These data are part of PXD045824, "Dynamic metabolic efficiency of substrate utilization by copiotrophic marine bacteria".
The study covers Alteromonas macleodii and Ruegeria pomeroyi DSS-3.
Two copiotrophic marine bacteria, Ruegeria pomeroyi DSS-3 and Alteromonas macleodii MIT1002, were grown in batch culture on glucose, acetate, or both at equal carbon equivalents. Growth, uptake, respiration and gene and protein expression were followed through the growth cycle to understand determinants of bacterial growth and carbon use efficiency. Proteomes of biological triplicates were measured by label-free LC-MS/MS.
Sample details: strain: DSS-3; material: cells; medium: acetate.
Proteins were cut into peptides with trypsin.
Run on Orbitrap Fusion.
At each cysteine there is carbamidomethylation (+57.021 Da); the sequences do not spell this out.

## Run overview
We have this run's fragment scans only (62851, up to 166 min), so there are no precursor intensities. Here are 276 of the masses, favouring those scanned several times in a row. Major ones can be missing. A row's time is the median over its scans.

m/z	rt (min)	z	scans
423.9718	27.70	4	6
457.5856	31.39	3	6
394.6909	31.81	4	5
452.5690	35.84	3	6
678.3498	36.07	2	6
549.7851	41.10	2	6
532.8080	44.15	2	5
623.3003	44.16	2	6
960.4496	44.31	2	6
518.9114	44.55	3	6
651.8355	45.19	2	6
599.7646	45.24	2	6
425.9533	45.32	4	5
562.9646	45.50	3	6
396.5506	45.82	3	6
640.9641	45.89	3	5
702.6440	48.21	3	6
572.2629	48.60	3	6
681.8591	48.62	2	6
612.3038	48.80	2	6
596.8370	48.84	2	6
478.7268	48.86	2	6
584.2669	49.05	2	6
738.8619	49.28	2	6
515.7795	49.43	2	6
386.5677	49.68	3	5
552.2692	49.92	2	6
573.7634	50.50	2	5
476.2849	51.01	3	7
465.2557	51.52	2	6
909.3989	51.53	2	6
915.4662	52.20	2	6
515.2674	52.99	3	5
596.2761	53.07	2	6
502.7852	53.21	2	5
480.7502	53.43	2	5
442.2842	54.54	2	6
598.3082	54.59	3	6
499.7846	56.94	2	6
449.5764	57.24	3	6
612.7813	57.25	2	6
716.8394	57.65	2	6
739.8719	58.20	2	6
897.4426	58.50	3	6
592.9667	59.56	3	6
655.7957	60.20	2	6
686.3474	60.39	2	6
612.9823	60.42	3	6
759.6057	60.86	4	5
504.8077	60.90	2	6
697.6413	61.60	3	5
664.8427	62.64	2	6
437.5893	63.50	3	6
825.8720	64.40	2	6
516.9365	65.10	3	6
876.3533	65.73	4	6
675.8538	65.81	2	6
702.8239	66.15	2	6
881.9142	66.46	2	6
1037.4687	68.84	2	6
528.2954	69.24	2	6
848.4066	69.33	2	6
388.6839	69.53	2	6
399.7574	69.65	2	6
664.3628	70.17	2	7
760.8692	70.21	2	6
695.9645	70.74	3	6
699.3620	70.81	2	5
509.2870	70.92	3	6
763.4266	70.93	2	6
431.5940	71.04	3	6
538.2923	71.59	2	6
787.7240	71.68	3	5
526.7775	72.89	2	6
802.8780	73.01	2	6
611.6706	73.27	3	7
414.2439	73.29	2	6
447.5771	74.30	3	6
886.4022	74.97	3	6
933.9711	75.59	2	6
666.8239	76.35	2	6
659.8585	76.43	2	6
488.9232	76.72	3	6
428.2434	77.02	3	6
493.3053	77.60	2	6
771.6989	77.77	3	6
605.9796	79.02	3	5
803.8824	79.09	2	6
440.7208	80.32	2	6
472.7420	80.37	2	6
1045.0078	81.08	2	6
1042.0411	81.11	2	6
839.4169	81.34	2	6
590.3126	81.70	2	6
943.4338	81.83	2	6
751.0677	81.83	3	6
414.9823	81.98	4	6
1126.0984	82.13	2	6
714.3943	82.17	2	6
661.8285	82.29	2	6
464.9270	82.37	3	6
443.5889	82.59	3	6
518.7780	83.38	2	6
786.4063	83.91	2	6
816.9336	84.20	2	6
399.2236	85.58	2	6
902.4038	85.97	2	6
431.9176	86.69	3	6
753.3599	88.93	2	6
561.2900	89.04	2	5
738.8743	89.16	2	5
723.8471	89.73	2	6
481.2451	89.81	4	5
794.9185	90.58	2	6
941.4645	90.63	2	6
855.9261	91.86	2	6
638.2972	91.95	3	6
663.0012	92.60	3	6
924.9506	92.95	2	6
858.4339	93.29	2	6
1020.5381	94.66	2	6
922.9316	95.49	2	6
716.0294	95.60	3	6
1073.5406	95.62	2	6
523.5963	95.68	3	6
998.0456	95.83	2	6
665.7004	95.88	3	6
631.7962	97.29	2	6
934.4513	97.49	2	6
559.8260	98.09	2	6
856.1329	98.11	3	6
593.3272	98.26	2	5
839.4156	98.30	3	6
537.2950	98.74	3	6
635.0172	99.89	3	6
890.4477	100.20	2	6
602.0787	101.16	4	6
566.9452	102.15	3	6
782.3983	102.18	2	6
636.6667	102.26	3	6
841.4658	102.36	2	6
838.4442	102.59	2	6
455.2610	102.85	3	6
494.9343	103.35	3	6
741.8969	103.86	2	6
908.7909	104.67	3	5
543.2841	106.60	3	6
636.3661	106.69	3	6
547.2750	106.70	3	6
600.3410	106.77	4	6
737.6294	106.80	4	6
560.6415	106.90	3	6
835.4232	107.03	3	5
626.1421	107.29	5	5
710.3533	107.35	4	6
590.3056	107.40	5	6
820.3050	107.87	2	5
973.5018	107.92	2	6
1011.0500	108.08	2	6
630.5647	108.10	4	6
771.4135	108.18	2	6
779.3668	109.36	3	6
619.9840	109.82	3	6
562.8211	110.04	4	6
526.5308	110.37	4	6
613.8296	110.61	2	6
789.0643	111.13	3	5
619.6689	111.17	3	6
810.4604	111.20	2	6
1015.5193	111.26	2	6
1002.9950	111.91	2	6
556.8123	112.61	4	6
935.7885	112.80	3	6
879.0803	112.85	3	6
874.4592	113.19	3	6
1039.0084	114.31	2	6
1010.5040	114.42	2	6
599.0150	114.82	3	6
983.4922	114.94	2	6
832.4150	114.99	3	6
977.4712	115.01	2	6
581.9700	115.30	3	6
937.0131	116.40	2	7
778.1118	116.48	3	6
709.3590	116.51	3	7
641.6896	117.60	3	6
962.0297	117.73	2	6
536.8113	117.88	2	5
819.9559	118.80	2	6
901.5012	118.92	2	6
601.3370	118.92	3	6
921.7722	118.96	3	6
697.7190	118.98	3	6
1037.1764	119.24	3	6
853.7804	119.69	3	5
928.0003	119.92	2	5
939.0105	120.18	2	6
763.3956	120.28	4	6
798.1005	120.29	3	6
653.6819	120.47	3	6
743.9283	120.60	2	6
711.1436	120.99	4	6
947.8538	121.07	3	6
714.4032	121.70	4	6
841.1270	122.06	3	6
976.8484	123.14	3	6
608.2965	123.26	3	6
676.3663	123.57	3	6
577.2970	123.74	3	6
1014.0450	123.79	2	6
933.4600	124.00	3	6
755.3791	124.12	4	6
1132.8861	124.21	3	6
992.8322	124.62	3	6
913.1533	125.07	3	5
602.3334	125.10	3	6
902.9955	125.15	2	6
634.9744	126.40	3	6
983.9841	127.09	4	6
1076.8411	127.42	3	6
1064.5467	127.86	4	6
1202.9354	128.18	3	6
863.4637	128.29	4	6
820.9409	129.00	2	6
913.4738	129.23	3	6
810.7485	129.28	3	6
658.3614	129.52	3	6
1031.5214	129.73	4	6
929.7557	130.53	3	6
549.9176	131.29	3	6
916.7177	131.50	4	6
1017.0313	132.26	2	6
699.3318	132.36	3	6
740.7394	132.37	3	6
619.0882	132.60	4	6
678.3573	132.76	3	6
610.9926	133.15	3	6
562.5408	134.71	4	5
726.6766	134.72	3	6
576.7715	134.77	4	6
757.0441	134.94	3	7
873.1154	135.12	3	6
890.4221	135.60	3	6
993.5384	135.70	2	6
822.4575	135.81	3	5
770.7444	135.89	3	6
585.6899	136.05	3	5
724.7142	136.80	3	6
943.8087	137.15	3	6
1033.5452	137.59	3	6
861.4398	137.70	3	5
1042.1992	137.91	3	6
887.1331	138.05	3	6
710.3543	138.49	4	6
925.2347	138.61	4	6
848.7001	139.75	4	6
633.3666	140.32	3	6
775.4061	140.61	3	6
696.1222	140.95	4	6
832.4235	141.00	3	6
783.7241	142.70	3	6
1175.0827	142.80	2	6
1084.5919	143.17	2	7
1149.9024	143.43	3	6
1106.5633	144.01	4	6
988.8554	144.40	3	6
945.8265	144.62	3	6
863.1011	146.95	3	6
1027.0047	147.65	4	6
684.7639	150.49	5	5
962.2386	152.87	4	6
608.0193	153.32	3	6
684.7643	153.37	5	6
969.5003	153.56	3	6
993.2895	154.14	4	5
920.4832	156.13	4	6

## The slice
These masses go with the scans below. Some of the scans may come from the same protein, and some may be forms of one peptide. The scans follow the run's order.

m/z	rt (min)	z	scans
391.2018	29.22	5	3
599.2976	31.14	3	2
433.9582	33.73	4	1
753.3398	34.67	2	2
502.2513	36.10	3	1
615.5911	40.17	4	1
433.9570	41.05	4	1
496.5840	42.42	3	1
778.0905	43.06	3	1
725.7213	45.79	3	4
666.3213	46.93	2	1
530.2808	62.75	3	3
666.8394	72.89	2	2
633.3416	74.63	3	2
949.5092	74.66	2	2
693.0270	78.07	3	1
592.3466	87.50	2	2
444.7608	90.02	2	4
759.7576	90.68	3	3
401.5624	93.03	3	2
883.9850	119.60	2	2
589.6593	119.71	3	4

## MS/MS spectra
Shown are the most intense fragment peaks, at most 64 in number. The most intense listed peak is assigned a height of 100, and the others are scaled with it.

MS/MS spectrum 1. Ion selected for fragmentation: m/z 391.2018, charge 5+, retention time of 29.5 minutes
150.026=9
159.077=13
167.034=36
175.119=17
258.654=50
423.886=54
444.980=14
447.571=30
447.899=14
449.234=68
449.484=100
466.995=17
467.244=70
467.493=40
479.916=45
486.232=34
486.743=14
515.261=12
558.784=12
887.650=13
Match: SAERAPAAARPEGGDNARR
Confidence: probable, 90%
Peaks accounted for:
mz,ion
175.119,y1
258.654,y4²⁺
423.886,y12³⁺
479.916,y14³⁺
159.077,b2
515.261,b5

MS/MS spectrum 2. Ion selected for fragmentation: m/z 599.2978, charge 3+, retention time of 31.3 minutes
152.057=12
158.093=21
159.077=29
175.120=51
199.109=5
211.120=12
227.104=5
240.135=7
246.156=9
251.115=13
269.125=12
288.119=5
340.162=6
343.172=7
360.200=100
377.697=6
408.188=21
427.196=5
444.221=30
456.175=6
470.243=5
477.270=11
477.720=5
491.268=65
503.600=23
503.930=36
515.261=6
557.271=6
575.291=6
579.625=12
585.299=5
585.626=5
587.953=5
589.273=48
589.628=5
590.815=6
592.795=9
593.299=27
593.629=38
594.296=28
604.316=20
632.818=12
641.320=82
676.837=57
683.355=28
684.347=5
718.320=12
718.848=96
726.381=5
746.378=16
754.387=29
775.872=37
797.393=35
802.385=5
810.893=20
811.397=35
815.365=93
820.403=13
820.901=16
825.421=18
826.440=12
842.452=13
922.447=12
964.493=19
Relative to scan 1, the neutral mass is about 156.10 Da lighter. Recurring here: scan 1's b2, b5 and y1.
Match: SAERAPAAARPEGGDNAR
Confidence: confident, 99%
Peaks accounted for:
mz,ion
175.120,y1
246.156,y2
360.200,y3
589.273,y6
718.320,y7
815.365,y8
408.188,y8²⁺
557.271,y11²⁺
592.795,y12²⁺
641.320,y13²⁺
676.837,y14²⁺
159.077,b2
288.119,b3
444.221,b4
515.261,b5
683.355,b7
754.387,b8
377.697,b8²⁺
825.421,b9
491.268,b10²⁺
604.316,b12²⁺
632.818,b13²⁺
718.848,b15²⁺
775.872,b16²⁺
811.397,b17²⁺
158.093,y1-NH3
343.172,y3-NH3
477.720,y9-NH3²⁺
746.378,y15-NH3²⁺
810.893,y16-NH3²⁺
427.196,b4-NH3
594.296,b6-H2O
964.493,b10-NH3
802.385,b17-H2O²⁺
593.299,p-H2O³⁺
593.629,p-NH3³⁺
199.109,internal PE-CO
227.104,internal PE
240.135,internal APA
456.175,internal PEGGD

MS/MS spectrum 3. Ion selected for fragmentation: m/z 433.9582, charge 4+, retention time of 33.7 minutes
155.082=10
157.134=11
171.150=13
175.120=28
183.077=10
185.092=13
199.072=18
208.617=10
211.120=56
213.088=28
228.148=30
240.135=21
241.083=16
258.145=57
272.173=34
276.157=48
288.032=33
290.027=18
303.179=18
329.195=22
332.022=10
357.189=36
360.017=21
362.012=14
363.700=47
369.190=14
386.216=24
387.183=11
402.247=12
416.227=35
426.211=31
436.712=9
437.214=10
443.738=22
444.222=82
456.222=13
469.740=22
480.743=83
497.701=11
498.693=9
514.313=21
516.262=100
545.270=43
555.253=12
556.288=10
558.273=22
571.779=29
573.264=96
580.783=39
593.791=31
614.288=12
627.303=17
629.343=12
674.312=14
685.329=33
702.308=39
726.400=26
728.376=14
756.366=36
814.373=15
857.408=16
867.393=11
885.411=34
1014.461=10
Match: ARESEEAAQREAEEK
Confidence: confident, 99%
Peaks accounted for:
mz,ion
276.157,y2
480.743,y8²⁺
516.262,y9²⁺
580.783,y10²⁺
228.148,b2
357.189,b3
444.222,b4
573.264,b5
702.308,b6
258.145,y2-H2O
436.712,y7-NH3²⁺
571.779,y10-H2O²⁺
211.120,b2-NH3
426.211,b4-H2O
555.253,b5-H2O
329.195,a3
416.227,a4
545.270,a5
674.312,a6
437.214,y7-NH3²⁺+i

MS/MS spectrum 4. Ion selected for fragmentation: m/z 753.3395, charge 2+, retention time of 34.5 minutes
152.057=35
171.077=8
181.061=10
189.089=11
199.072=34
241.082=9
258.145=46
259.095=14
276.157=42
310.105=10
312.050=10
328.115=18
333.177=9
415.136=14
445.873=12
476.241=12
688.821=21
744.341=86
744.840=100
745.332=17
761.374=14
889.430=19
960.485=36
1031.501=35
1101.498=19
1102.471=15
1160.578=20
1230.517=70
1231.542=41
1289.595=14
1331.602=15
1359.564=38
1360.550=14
Match: ESEEAAQREAEEK
Confidence: confident, 99%
Peaks accounted for:
mz,ion
276.157,y2
476.241,y4
761.374,y6
889.430,y7
960.485,y8
1031.501,y9
1289.595,y11
688.821,y12²⁺
1101.498,b10
1230.517,b11
1359.564,b12
258.145,y2-H2O
199.072,b2-H2O
328.115,b3-H2O
189.089,a2
744.341,p-H2O²⁺
744.840,p-NH3²⁺
241.082,internal EE-H2O
259.095,internal EE

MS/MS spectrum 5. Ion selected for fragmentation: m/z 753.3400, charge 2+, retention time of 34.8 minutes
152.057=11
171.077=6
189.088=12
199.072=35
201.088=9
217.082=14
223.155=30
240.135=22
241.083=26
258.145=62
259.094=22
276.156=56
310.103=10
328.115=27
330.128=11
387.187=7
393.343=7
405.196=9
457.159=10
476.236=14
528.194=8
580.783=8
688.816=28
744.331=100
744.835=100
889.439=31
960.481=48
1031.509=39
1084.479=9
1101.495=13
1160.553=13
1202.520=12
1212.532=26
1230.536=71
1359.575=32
Same precursor as scan 4 and at about the same time. Recurring here: scan 4's b11, b12, y2, y4, y7, y8, y9 and y12²⁺.
Match: ESEEAAQREAEEK
Confidence: confident, 99%
Peaks accounted for:
mz,ion
276.156,y2
405.196,y3
476.236,y4
889.439,y7
960.481,y8
1031.509,y9
1160.553,y10
580.783,y10²⁺
688.816,y12²⁺
217.082,b2
1101.495,b10
1230.536,b11
1359.575,b12
258.145,y2-H2O
387.187,y3-H2O
199.072,b2-H2O
328.115,b3-H2O
457.159,b4-H2O
528.194,b5-H2O
1212.532,b11-H2O
189.088,a2
744.331,p-H2O²⁺
744.835,p-NH3²⁺
201.088,internal EA
241.083,internal EE-H2O
259.094,internal EE
330.128,internal EEA

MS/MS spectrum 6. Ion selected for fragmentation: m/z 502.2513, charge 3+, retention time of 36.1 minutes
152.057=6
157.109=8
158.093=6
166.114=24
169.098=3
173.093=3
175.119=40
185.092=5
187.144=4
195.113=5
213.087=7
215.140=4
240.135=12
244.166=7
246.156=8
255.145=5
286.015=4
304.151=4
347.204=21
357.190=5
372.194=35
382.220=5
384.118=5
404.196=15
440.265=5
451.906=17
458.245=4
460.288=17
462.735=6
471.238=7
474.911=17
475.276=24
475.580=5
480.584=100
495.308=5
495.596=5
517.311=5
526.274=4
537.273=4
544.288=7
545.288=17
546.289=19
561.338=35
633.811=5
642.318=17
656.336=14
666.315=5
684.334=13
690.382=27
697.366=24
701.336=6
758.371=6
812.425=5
Match: RPAGISDAEM[+15.9949]ERR isolated at M+1
Confidence: confident, 99%
Peaks accounted for:
mz,ion
175.119,y1
166.114,y2²⁺
304.151,y4²⁺
404.196,y6²⁺
382.220,b4
495.308,b5
697.366,b7
157.109,y1-H2O
158.093,y1-NH3
372.194,y6-CH4SO²⁺
480.584,p-CH4SO³⁺

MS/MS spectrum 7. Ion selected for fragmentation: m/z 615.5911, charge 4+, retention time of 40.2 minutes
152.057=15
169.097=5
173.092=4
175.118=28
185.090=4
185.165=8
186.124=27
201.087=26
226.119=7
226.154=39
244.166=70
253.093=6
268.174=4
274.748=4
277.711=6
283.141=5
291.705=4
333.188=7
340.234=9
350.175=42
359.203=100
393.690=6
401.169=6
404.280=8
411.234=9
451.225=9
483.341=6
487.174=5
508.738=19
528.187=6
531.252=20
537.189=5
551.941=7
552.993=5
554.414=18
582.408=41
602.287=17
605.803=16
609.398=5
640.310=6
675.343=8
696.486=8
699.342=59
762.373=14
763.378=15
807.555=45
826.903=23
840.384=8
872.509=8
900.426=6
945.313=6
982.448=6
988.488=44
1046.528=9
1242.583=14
Match: KRVVVPKPGAGKPSAGGSSPAGDPSR
Confidence: probable, 90%
Peaks accounted for:
mz,ion
175.118,y1
359.203,y3
531.252,y5
602.287,y6
699.342,y7
350.175,y7²⁺
393.690,y8²⁺
826.903,y19²⁺
483.341,b4
582.408,b5
291.705,b5²⁺
340.234,b6²⁺
807.555,b7
404.280,b7²⁺
609.398,b12²⁺
268.174,b2-NH3
554.414,a5
169.097,internal PA
185.090,internal PS
186.124,internal GK
226.119,internal PGA
226.154,internal PK
283.141,internal PGAG
411.234,internal PGAGK

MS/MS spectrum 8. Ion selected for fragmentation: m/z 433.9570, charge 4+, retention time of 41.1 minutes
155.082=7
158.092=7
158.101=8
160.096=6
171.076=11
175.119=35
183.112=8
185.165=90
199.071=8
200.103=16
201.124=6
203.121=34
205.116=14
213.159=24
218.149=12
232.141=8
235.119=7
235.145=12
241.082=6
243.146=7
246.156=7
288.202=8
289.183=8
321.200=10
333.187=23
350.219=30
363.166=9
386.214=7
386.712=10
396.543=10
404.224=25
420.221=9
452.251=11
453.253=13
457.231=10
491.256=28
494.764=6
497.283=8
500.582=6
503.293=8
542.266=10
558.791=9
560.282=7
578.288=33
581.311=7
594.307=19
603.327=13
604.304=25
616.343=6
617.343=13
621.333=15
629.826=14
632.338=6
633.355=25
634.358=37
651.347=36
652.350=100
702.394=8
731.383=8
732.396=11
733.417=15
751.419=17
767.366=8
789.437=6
Match: ESEEAAQREAEEKAR
Confidence: probable, 90%
Peaks accounted for:
mz,ion
175.119,y1
246.156,y2
503.293,y4
632.338,y5
494.764,y8²⁺
558.791,y9²⁺
594.307,y10²⁺
396.543,y10³⁺
629.826,y11²⁺
420.221,y11³⁺
158.092,y1-NH3
243.146,y4-H2O²⁺
199.071,b2-H2O
Probably mixed in: LVHPSSVSSATGR (3+, m/z 433.23): b2 213.159, y2 232.141, y3 333.187, b3 350.219, y4 404.224, y5 491.256, y6 578.288, b6 621.333

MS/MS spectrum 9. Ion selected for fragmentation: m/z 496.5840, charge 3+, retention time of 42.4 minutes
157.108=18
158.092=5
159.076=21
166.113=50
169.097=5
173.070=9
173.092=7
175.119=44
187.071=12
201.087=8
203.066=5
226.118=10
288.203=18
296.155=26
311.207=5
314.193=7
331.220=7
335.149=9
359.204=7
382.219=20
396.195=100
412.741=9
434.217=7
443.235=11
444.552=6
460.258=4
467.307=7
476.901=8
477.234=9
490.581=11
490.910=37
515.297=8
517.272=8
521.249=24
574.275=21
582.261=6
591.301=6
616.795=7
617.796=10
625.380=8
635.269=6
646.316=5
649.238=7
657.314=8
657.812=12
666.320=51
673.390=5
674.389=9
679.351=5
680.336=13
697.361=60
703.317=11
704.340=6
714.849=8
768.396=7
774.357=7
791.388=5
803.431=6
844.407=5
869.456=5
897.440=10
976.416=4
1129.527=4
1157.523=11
Match: RPAGISDAEMERR
Confidence: confident, 99%
Peaks accounted for:
mz,ion
175.119,y1
331.220,y2
166.113,y2²⁺
460.258,y3
591.301,y4
296.155,y4²⁺
791.388,y6
396.195,y6²⁺
617.796,y11²⁺
666.320,y12²⁺
444.552,y12³⁺
382.219,b4
697.361,b7
768.396,b8
897.440,b9
1157.523,b11
657.314,b12²⁺
157.108,y1-H2O
158.092,y1-NH3
314.193,y2-NH3
443.235,y3-NH3
574.275,y4-NH3
703.317,y5-NH3
774.357,y6-NH3
976.416,y8-NH3
657.812,y12-NH3²⁺
679.351,b7-H2O
680.336,b7-NH3
1129.527,a11
490.581,p-H2O³⁺
490.910,p-NH3³⁺
159.076,internal DA-CO
169.097,internal PA
173.092,internal AE-CO
187.071,internal DA
201.087,internal AE
203.066,internal SD
226.118,internal PAG

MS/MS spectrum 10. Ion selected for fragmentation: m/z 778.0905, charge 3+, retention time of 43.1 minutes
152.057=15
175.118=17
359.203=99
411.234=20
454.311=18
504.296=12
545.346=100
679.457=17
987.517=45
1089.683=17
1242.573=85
Match: RVVVPKPGAGKPSAGGSSPAGDPSR isolated at M+1
Confidence: possible, 60%
Also possible: something else - possible, 40%
Peaks accounted for:
mz,ion
175.118,y1
359.203,y3
1242.573,y14
454.311,b4
679.457,b6
1089.683,b11
545.346,b11²⁺
411.234,internal PGAGK

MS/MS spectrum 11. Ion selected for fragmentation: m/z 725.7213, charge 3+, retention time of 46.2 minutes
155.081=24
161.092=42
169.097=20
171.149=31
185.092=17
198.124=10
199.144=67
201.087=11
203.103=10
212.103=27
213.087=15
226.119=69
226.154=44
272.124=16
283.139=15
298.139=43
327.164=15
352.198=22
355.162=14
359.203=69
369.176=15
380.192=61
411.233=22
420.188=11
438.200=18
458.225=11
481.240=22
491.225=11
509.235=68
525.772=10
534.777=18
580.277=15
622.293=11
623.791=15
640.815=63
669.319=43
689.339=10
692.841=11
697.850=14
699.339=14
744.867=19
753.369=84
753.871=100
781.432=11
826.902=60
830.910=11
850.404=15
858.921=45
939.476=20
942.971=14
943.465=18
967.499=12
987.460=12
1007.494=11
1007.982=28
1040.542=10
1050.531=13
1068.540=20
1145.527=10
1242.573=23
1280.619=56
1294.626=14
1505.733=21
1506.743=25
Against scan 7, the neutral mass is about 284.19 Da lighter. Recurring here: that scan's y3, y7 and y19²⁺. Shifted by that mass: that scan's b4 to 199.144 (b2 here).
Match: VVVPKPGAGKPSAGGSSPAGDPSR
Confidence: probable, 90%
Peaks accounted for:
mz,ion
359.203,y3
699.339,y7
987.460,y11
1145.527,y13
1242.573,y14
826.902,y19²⁺
939.476,y21²⁺
199.144,b2
171.149,a2

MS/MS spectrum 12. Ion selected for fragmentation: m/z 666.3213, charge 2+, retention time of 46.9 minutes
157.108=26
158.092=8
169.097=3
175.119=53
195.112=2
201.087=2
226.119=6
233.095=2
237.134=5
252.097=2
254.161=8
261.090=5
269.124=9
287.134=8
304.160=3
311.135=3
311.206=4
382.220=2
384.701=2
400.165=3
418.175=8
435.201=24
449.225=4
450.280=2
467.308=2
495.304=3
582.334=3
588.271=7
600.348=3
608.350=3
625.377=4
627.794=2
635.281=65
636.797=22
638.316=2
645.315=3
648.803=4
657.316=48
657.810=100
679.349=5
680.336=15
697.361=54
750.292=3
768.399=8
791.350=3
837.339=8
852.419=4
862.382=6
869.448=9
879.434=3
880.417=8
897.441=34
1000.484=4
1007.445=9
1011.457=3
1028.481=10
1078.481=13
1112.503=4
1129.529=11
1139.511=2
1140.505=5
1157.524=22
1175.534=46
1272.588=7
Compared with scan 9, this peptide measures about 156.10 Da lighter. Shared peaks include scan 9's b4, b7, b8, b9, b11 and y1. Shifted by that mass, divided by the ion's charge: that scan's y3 to 304.160 (y2 here), y4 to 435.201 (y3 here), y6 to 635.281 (y5 here), y12²⁺ to 588.271 (y11²⁺ here).
Match: RPAGISDAEMER
Confidence: confident, 99%
Peaks accounted for:
mz,ion
175.119,y1
304.160,y2
435.201,y3
635.281,y5
837.339,y7
1007.445,y9
1078.481,y10
1175.534,y11
588.271,y11²⁺
254.161,b2
382.220,b4
495.304,b5
582.334,b6
697.361,b7
768.399,b8
384.701,b8²⁺
897.441,b9
449.225,b9²⁺
1028.481,b10
1157.524,b11
157.108,y1-H2O
158.092,y1-NH3
287.134,y2-NH3
418.175,y3-NH3
237.134,b2-NH3
679.349,b7-H2O
680.336,b7-NH3
879.434,b9-H2O
880.417,b9-NH3
1011.457,b10-NH3
1139.511,b11-H2O
1140.505,b11-NH3
467.308,a5
869.448,a9
1000.484,a10
1129.529,a11
657.316,p-H2O²⁺
657.810,p-NH3²⁺
169.097,internal PA
201.087,internal AE
226.119,internal PAG
233.095,internal EM-CO
261.090,internal EM

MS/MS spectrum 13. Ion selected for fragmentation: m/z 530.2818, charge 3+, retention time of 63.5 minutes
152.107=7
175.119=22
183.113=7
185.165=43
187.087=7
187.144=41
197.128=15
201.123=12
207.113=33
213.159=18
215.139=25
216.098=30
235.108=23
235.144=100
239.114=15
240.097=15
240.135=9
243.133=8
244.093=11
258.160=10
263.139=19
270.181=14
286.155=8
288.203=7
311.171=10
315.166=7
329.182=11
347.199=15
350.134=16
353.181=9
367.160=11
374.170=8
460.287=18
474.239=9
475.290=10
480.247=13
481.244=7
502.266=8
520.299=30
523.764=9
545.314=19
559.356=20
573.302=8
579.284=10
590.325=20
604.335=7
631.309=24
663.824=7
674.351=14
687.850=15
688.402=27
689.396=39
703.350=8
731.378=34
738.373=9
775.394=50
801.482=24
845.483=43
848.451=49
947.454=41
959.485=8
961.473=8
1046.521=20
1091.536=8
Match: LTLSQVTDGEGGRQK
Confidence: confident, 99%
Peaks accounted for:
mz,ion
545.314,y5
674.351,y6
731.378,y7
947.454,y9
1046.521,y10
523.764,y10²⁺
631.309,y12²⁺
687.850,y13²⁺
738.373,y14²⁺
215.139,b2
579.284,y11-NH3²⁺
197.128,b2-H2O
187.144,a2
244.093,internal GEG
311.171,internal LSQ-H2O
315.166,internal SQV
329.182,internal LSQ
Probably mixed in: LVGVVSSAVAR (2+, m/z 529.32): y1 175.119, b2 213.159, b3 270.181, y6 590.325, y7 689.396, y9 845.483

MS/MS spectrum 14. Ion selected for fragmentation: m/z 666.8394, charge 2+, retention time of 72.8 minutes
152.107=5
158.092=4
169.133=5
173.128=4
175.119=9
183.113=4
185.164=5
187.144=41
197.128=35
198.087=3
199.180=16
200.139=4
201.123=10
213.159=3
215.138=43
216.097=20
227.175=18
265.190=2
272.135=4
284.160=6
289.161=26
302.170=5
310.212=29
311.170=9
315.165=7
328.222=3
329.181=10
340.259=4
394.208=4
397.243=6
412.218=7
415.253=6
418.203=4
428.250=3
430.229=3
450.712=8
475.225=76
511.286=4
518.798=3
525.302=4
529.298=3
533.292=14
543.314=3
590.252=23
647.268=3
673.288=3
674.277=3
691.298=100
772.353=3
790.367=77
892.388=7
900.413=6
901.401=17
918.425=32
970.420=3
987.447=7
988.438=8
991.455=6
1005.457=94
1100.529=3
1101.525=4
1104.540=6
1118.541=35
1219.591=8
Compared with scan 13, this peptide measures about 256.16 Da lighter. Shared peaks include scan 13's b2. Moved by the same mass: scan 13's y5 to 289.161 (y3 here), y6 to 418.203 (y4 here), y7 to 475.225 (y5 here), y9 to 691.298 (y7 here), y10 to 790.367 (y8 here).
Match: LTLSQVTDGEGGR
Confidence: confident, 99%
Peaks accounted for:
mz,ion
175.119,y1
289.161,y3
418.203,y4
475.225,y5
590.252,y6
691.298,y7
790.367,y8
918.425,y9
1005.457,y10
1118.541,y11
1219.591,y12
215.138,b2
328.222,b3
415.253,b4
543.314,b5
158.092,y1-NH3
272.135,y3-NH3
673.288,y7-H2O
674.277,y7-NH3
772.353,y8-H2O
900.413,y9-H2O
901.401,y9-NH3
450.712,y9-H2O²⁺
987.447,y10-H2O
988.438,y10-NH3
1100.529,y11-H2O
197.128,b2-H2O
310.212,b3-H2O
397.243,b4-H2O
525.302,b5-H2O
187.144,a2
173.128,internal LS-CO
183.113,internal LS-H2O
198.087,internal SQ-H2O
201.123,internal LS
216.097,internal SQ
284.160,internal TLS-H2O
302.170,internal TLS
311.170,internal LSQ-H2O
315.165,internal SQV
329.181,internal LSQ
428.250,internal LSQV
430.229,internal TLSQ
1101.525,y11-H2O+i
Probably mixed in: ILLVEDDPTTSK (2+, m/z 665.86): b2 227.175, b3 340.259, y5 533.292, y8 892.388, y9 991.455, y10 1104.540

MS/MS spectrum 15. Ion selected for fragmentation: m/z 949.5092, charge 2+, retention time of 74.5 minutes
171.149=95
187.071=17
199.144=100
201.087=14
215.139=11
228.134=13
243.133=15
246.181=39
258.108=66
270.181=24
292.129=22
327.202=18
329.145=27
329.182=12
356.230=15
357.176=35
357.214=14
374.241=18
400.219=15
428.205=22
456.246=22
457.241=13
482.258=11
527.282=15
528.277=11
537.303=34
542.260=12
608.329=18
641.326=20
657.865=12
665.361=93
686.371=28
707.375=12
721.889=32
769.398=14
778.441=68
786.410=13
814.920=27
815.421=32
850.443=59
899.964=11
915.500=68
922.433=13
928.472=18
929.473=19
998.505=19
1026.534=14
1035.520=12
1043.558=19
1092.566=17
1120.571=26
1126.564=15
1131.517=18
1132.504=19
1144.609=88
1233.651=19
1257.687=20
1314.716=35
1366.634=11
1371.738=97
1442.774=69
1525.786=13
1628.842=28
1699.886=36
Match: VVAGEAGGITQHIGAYQVK
Confidence: confident, 99%
Peaks accounted for:
mz,ion
246.181,y2
374.241,y3
537.303,y4
665.361,y6
778.441,y7
915.500,y8
1043.558,y9
1144.609,y10
1257.687,y11
1314.716,y12
657.865,y12²⁺
1371.738,y13
686.371,y13²⁺
1442.774,y14
721.889,y14²⁺
786.410,y15²⁺
1628.842,y16
814.920,y16²⁺
1699.886,y17
850.443,y17²⁺
899.964,y18²⁺
199.144,b2
270.181,b3
327.202,b4
456.246,b5
527.282,b6
641.326,b8
1120.571,b12
1233.651,b13
356.230,y3-H2O
357.214,y3-NH3
1026.534,y9-NH3
171.149,a2
187.071,internal GE
201.087,internal EA
215.139,internal IT
228.134,internal QV
258.108,internal AGE
292.129,internal YQ
329.145,internal AGEA
329.182,internal GGIT
357.176,internal VAGE
400.219,internal GITQ
815.421,y16²⁺+i

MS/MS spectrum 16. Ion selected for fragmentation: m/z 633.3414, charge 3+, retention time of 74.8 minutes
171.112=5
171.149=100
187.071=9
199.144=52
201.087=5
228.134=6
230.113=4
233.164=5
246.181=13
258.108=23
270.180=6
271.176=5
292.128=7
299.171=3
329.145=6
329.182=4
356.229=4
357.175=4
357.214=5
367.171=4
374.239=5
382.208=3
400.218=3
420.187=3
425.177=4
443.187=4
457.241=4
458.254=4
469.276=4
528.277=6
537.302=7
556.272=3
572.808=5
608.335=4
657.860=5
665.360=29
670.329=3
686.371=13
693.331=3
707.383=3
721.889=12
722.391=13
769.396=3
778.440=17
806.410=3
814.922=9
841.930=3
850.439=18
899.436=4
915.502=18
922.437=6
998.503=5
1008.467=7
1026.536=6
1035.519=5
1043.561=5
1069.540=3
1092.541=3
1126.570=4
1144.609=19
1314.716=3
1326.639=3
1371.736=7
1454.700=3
Same neutral mass as scan 15, in a different charge state and at about the same time. Shared peaks include that scan's y10, y12, y12²⁺, y13, y13²⁺, y14²⁺, y16²⁺ and y17²⁺.
Match: VVAGEAGGITQHIGAYQVK
Confidence: confident, 99%
Peaks accounted for:
mz,ion
246.181,y2
374.239,y3
537.302,y4
608.335,y5
665.360,y6
778.440,y7
915.502,y8
458.254,y8²⁺
1043.561,y9
1144.609,y10
572.808,y10²⁺
1314.716,y12
657.860,y12²⁺
1371.736,y13
686.371,y13²⁺
721.889,y14²⁺
814.922,y16²⁺
850.439,y17²⁺
199.144,b2
270.180,b3
356.229,y3-H2O
357.214,y3-NH3
1026.536,y9-NH3
806.410,y16-NH3²⁺
841.930,y17-NH3²⁺
171.149,a2
171.112,internal VA
187.071,internal GE
201.087,internal EA
228.134,internal QV
230.113,internal TQ
258.108,internal AGE
292.128,internal YQ
299.171,internal AGGI
329.145,internal AGEA
329.182,internal GGIT
357.175,internal VAGE
367.171,internal TQH
400.218,internal GITQ
420.187,internal GAYQ
722.391,y14²⁺+i

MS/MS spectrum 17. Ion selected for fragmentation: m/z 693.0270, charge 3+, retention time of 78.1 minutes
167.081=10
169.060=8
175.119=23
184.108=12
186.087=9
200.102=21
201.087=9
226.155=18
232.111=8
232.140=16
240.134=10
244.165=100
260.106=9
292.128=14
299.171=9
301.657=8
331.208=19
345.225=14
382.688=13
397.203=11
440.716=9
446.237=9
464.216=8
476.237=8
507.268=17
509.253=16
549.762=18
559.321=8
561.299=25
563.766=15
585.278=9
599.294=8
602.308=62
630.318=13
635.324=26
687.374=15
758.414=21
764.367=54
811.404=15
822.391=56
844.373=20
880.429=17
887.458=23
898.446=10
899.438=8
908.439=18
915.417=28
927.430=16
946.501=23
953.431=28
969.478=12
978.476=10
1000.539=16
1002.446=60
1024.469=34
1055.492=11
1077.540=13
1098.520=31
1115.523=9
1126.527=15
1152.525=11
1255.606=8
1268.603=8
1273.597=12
Match: ANPDRPAQGAVIEAQLDVGR
Confidence: probable, 90%
Peaks accounted for:
mz,ion
175.119,y1
232.140,y2
331.208,y3
446.237,y4
559.321,y5
687.374,y6
758.414,y7
887.458,y8
1000.539,y9
946.501,y18²⁺
186.087,b2
978.476,b10
1077.540,b11
169.060,b2-NH3
Probably mixed in: HGALGAQEYQAMGYPAAGMR (3+, m/z 693.65): b6 507.268, y6 602.308, b7 635.324, b8 764.367, y8 822.391, b9 927.430, y9 953.431, y10 1024.469, b10 1055.492, b11 1126.527, y11 1152.525

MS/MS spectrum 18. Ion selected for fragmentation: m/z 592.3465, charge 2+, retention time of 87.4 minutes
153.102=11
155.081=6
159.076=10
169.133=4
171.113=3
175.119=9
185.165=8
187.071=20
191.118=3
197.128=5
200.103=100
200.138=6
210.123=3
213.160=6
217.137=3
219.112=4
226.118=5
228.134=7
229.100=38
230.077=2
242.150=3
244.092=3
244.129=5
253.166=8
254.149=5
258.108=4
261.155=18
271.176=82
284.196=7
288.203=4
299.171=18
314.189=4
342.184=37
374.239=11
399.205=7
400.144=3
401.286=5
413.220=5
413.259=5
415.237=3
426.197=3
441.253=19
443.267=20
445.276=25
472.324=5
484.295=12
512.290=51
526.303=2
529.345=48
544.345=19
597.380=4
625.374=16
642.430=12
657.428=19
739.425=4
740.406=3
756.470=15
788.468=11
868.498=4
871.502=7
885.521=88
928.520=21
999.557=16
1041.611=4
Match: AAGVPMIVAINK
Confidence: confident, 99%
Peaks accounted for:
mz,ion
261.155,y2
374.239,y3
445.276,y4
544.345,y5
657.428,y6
788.468,y7
885.521,y8
443.267,y8²⁺
1041.611,y10
200.103,b3
299.171,b4
244.129,y2-NH3
868.498,y8-NH3
271.176,a4
228.134,internal AGV
254.149,internal GVP
284.196,internal IVA
342.184,internal PMI
415.237,internal MIVA
441.253,internal VPMI
512.290,internal PMIVA
625.374,internal PMIVAI
Probably mixed in: GEAGDNIGALLR (2+, m/z 593.31): y1 175.119, b2 187.071, b3 258.108, y2 288.203, y3 401.286, y4 472.324, y5 529.345, y6 642.430, y7 756.470, y8 871.502, y9 928.520, y10 999.557

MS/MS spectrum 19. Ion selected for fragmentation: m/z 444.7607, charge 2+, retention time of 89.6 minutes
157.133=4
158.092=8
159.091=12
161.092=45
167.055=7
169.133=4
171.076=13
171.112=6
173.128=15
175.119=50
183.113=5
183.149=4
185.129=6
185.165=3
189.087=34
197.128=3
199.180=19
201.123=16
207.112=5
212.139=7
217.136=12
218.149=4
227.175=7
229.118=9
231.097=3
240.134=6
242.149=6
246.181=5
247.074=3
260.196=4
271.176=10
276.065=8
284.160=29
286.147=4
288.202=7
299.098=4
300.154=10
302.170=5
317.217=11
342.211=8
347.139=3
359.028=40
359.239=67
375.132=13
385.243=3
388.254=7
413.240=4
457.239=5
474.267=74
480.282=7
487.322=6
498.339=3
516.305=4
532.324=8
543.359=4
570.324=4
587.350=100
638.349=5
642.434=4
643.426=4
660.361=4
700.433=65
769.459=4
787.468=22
Match: TSLLDAIR
Confidence: confident, 99%
Peaks accounted for:
mz,ion
175.119,y1
288.202,y2
359.239,y3
474.267,y4
587.350,y5
700.433,y6
787.468,y7
189.087,b2
302.170,b3
158.092,y1-NH3
271.176,y2-NH3
342.211,y3-NH3
457.239,y4-NH3
570.324,y5-NH3
769.459,y7-H2O
171.076,b2-H2O
284.160,b3-H2O
161.092,a2
157.133,internal AI-CO
173.128,internal SL-CO
183.113,internal SL-H2O
185.129,internal AI
199.180,internal LL-CO
201.123,internal SL
227.175,internal LL
229.118,internal LD
300.154,internal LDA
413.240,internal LLDA
Probably mixed in: CDVIAEGVVAAVK (3+, m/z 444.24): y2 246.181, b2 276.065, y3 317.217, b3 375.132, y4 388.254, y5 487.322

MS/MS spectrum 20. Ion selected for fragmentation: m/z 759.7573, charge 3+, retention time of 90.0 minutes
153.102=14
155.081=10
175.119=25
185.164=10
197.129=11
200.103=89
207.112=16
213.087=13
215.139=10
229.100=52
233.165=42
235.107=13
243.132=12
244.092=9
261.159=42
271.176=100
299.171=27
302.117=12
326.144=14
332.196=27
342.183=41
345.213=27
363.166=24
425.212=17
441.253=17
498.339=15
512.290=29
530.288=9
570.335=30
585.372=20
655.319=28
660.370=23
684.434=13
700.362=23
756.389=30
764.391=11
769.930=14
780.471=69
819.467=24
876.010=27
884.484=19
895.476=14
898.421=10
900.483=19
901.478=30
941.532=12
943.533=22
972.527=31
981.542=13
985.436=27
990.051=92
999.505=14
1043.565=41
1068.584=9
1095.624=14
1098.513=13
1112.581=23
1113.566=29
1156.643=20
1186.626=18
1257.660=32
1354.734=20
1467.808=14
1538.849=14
Compared with scan 18, this peptide measures about 1093.57 Da heavier. Recurring here: scan 18's b3 and b4. Shifted by that mass, divided by the ion's charge: that scan's y2 to 1354.734 (y12 here), y3 to 1467.808 (y13 here), y4 to 1538.849 (y14 here), y8²⁺ to 990.051 (y18²⁺ here).
Match: AAGVPMIVAINKIDKPEANPTK
Confidence: confident, 99%
Peaks accounted for:
mz,ion
345.213,y3
530.288,y5
756.389,y7
884.484,y8
999.505,y9
1112.581,y10
1354.734,y12
1467.808,y13
1538.849,y14
769.930,y14²⁺
819.467,y15²⁺
876.010,y16²⁺
941.532,y17²⁺
990.051,y18²⁺
200.103,b3
299.171,b4
981.542,y18-NH3²⁺
271.176,a4
342.183,internal PMI
441.253,internal VPMI
512.290,internal PMIVA
Probably mixed in: AYQIACQVSPILR (2+, m/z 759.91): y1 175.119, b2 235.107, b3 363.166, y4 498.339, y5 585.372, y8 972.527, y9 1043.565, y10 1156.643

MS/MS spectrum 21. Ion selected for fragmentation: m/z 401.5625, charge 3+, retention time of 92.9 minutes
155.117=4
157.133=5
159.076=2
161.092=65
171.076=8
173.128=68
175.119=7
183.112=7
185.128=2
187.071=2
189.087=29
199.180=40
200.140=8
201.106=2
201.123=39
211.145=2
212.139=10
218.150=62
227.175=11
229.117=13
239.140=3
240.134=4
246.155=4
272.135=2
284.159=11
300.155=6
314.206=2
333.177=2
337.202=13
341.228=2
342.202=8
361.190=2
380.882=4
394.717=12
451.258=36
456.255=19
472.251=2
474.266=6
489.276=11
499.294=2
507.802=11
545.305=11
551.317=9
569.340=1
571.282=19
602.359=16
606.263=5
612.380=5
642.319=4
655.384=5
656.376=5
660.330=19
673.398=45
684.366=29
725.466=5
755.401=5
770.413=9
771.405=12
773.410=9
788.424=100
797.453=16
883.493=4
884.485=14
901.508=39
Compared with scan 19, this peptide measures about 314.16 Da heavier. Recurring here: scan 19's b2. Moved by the same mass: that scan's y1 to 489.276 (y4 here), y2 to 602.359 (y5 here), y3 to 673.398 (y6 here), y4 to 788.424 (y7 here), y5 to 901.508 (y8 here).
Match: TSLLDAIRDAK
Confidence: confident, 99%
Peaks accounted for:
mz,ion
218.150,y2
333.177,y3
489.276,y4
602.359,y5
673.398,y6
337.202,y6²⁺
788.424,y7
394.717,y7²⁺
901.508,y8
451.258,y8²⁺
507.802,y9²⁺
551.317,y10²⁺
189.087,b2
200.140,y2-H2O
201.123,y2-NH3
472.251,y4-NH3
655.384,y6-H2O
656.376,y6-NH3
770.413,y7-H2O
771.405,y7-NH3
883.493,y8-H2O
884.485,y8-NH3
171.076,b2-H2O
284.159,b3-H2O
161.092,a2
157.133,internal AI-CO
159.076,internal DA-CO
185.128,internal AI
187.071,internal DA
199.180,internal LL-CO
227.175,internal LL
229.117,internal LD
272.135,internal RD
300.155,internal LDA
314.206,internal SLL
341.228,internal AIR
342.202,internal LLD
456.255,internal DAIR

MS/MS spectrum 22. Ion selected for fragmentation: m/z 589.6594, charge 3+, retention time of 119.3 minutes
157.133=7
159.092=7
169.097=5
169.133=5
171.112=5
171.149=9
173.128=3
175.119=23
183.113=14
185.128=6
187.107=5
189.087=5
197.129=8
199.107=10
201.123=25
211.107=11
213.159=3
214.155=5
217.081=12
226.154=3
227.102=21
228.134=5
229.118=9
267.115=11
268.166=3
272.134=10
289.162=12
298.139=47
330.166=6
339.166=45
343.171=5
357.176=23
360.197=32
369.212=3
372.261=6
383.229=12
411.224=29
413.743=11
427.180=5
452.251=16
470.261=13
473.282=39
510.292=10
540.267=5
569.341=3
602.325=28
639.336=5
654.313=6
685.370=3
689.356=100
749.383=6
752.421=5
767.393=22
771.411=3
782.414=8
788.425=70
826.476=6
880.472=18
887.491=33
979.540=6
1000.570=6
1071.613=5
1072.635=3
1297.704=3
Match: EVQLPEAIVVSELANR
Confidence: confident, 99%
Peaks accounted for:
mz,ion
175.119,y1
289.162,y2
360.197,y3
473.282,y4
602.325,y5
689.356,y6
788.425,y7
887.491,y8
1000.570,y9
1071.613,y10
1297.704,y12
229.118,b2
357.176,b3
470.261,b4
767.393,b7
880.472,b8
979.540,b9
272.134,y2-NH3
343.171,y3-NH3
211.107,b2-H2O
339.166,b3-H2O
452.251,b4-H2O
749.383,b7-H2O
201.123,a2
157.133,internal AI-CO
169.097,internal VS-H2O
185.128,internal AI
187.107,internal VS
189.087,internal SE-CO
199.107,internal PE-CO
213.159,internal IV
217.081,internal SE
227.102,internal PE
228.134,internal VQ
298.139,internal PEA
330.166,internal SEL
411.224,internal LPEA
510.292,internal PEAIV

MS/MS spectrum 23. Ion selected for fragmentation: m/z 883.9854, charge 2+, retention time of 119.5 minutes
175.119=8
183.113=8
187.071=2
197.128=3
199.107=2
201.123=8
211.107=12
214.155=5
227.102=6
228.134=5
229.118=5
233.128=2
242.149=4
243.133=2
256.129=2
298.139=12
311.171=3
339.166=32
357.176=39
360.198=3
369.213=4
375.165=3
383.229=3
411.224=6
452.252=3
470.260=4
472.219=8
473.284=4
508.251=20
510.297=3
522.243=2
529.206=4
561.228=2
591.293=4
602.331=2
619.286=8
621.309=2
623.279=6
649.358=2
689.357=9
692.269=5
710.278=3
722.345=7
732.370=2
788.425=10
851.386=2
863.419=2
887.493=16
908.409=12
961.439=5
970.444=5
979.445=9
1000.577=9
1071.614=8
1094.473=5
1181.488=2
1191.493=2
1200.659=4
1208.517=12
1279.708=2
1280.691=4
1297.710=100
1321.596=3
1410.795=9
Same neutral mass as scan 22, at another charge and at about the same time. Recurring here: scan 22's y4, y5, y6, y7, y8, y9, y10 and y12.
Match: EVQLPEAIVVSELANR
Confidence: confident, 99%
Peaks accounted for:
mz,ion
175.119,y1
360.198,y3
473.284,y4
602.331,y5
689.357,y6
788.425,y7
887.493,y8
1000.577,y9
1071.614,y10
1200.659,y11
1297.710,y12
649.358,y12²⁺
1410.795,y13
229.118,b2
357.176,b3
470.260,b4
1279.708,y12-H2O
1280.691,y12-NH3
211.107,b2-H2O
339.166,b3-H2O
452.252,b4-H2O
201.123,a2
199.107,internal PE-CO
214.155,internal QL-CO
227.102,internal PE
228.134,internal VQ
242.149,internal QL
243.133,internal EL
298.139,internal PEA
411.224,internal LPEA
Probably mixed in: MGTEGAYPPYNFINDAGEVDGFER (3+, m/z 883.72): y4 508.251, y5 623.279, b7 710.278, y6 722.345, y7 851.386, y8 908.409, y9 979.445, y10 1094.473, b11 1181.488, y11 1208.517, y12 1321.596

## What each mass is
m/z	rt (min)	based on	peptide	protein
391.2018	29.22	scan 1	SAERAPAAARPEGGDNARR	infB
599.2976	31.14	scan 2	SAERAPAAARPEGGDNAR	infB
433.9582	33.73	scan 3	ARESEEAAQREAEEK	infB
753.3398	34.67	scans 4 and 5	ESEEAAQREAEEK	infB
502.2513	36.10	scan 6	RPAGISDAEM[+15.9949]ERR isolated at M+1	infB
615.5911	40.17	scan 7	KRVVVPKPGAGKPSAGGSSPAGDPSR	infB
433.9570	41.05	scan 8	ESEEAAQREAEEKAR	infB
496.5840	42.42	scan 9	RPAGISDAEMERR	infB
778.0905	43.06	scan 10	RVVVPKPGAGKPSAGGSSPAGDPSR isolated at M+1 (uncertain)	infB, if the peptide is right
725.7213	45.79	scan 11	VVVPKPGAGKPSAGGSSPAGDPSR	infB
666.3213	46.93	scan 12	RPAGISDAEMER	infB
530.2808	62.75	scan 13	LTLSQVTDGEGGRQK	infB
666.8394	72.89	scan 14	LTLSQVTDGEGGR	infB
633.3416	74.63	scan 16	VVAGEAGGITQHIGAYQVK	infB
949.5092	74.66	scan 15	VVAGEAGGITQHIGAYQVK	infB
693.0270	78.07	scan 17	ANPDRPAQGAVIEAQLDVGR	infB
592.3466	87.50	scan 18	AAGVPMIVAINK	infB
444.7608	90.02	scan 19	TSLLDAIR	infB
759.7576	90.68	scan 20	AAGVPMIVAINKIDKPEANPTK	infB
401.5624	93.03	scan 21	TSLLDAIRDAK	infB
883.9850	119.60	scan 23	EVQLPEAIVVSELANR	infB
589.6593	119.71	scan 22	EVQLPEAIVVSELANR	infB

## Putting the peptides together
- Scans 1, 2, 3, 4, 5, 6, 7, 8, 9, 11, 12, 13, 14, 15, 16, 17, 18, 19, 20, 21, 22 and 23: 18 peptides of Translation initiation factor IF-2 (infB, Q5LWL4). These scans cover residues 39-77, 86-102, 164-182, 209-223, 252-267, 348-377, 432-453 and 503-522 of its 835 residues. Scan 10 may belong here too.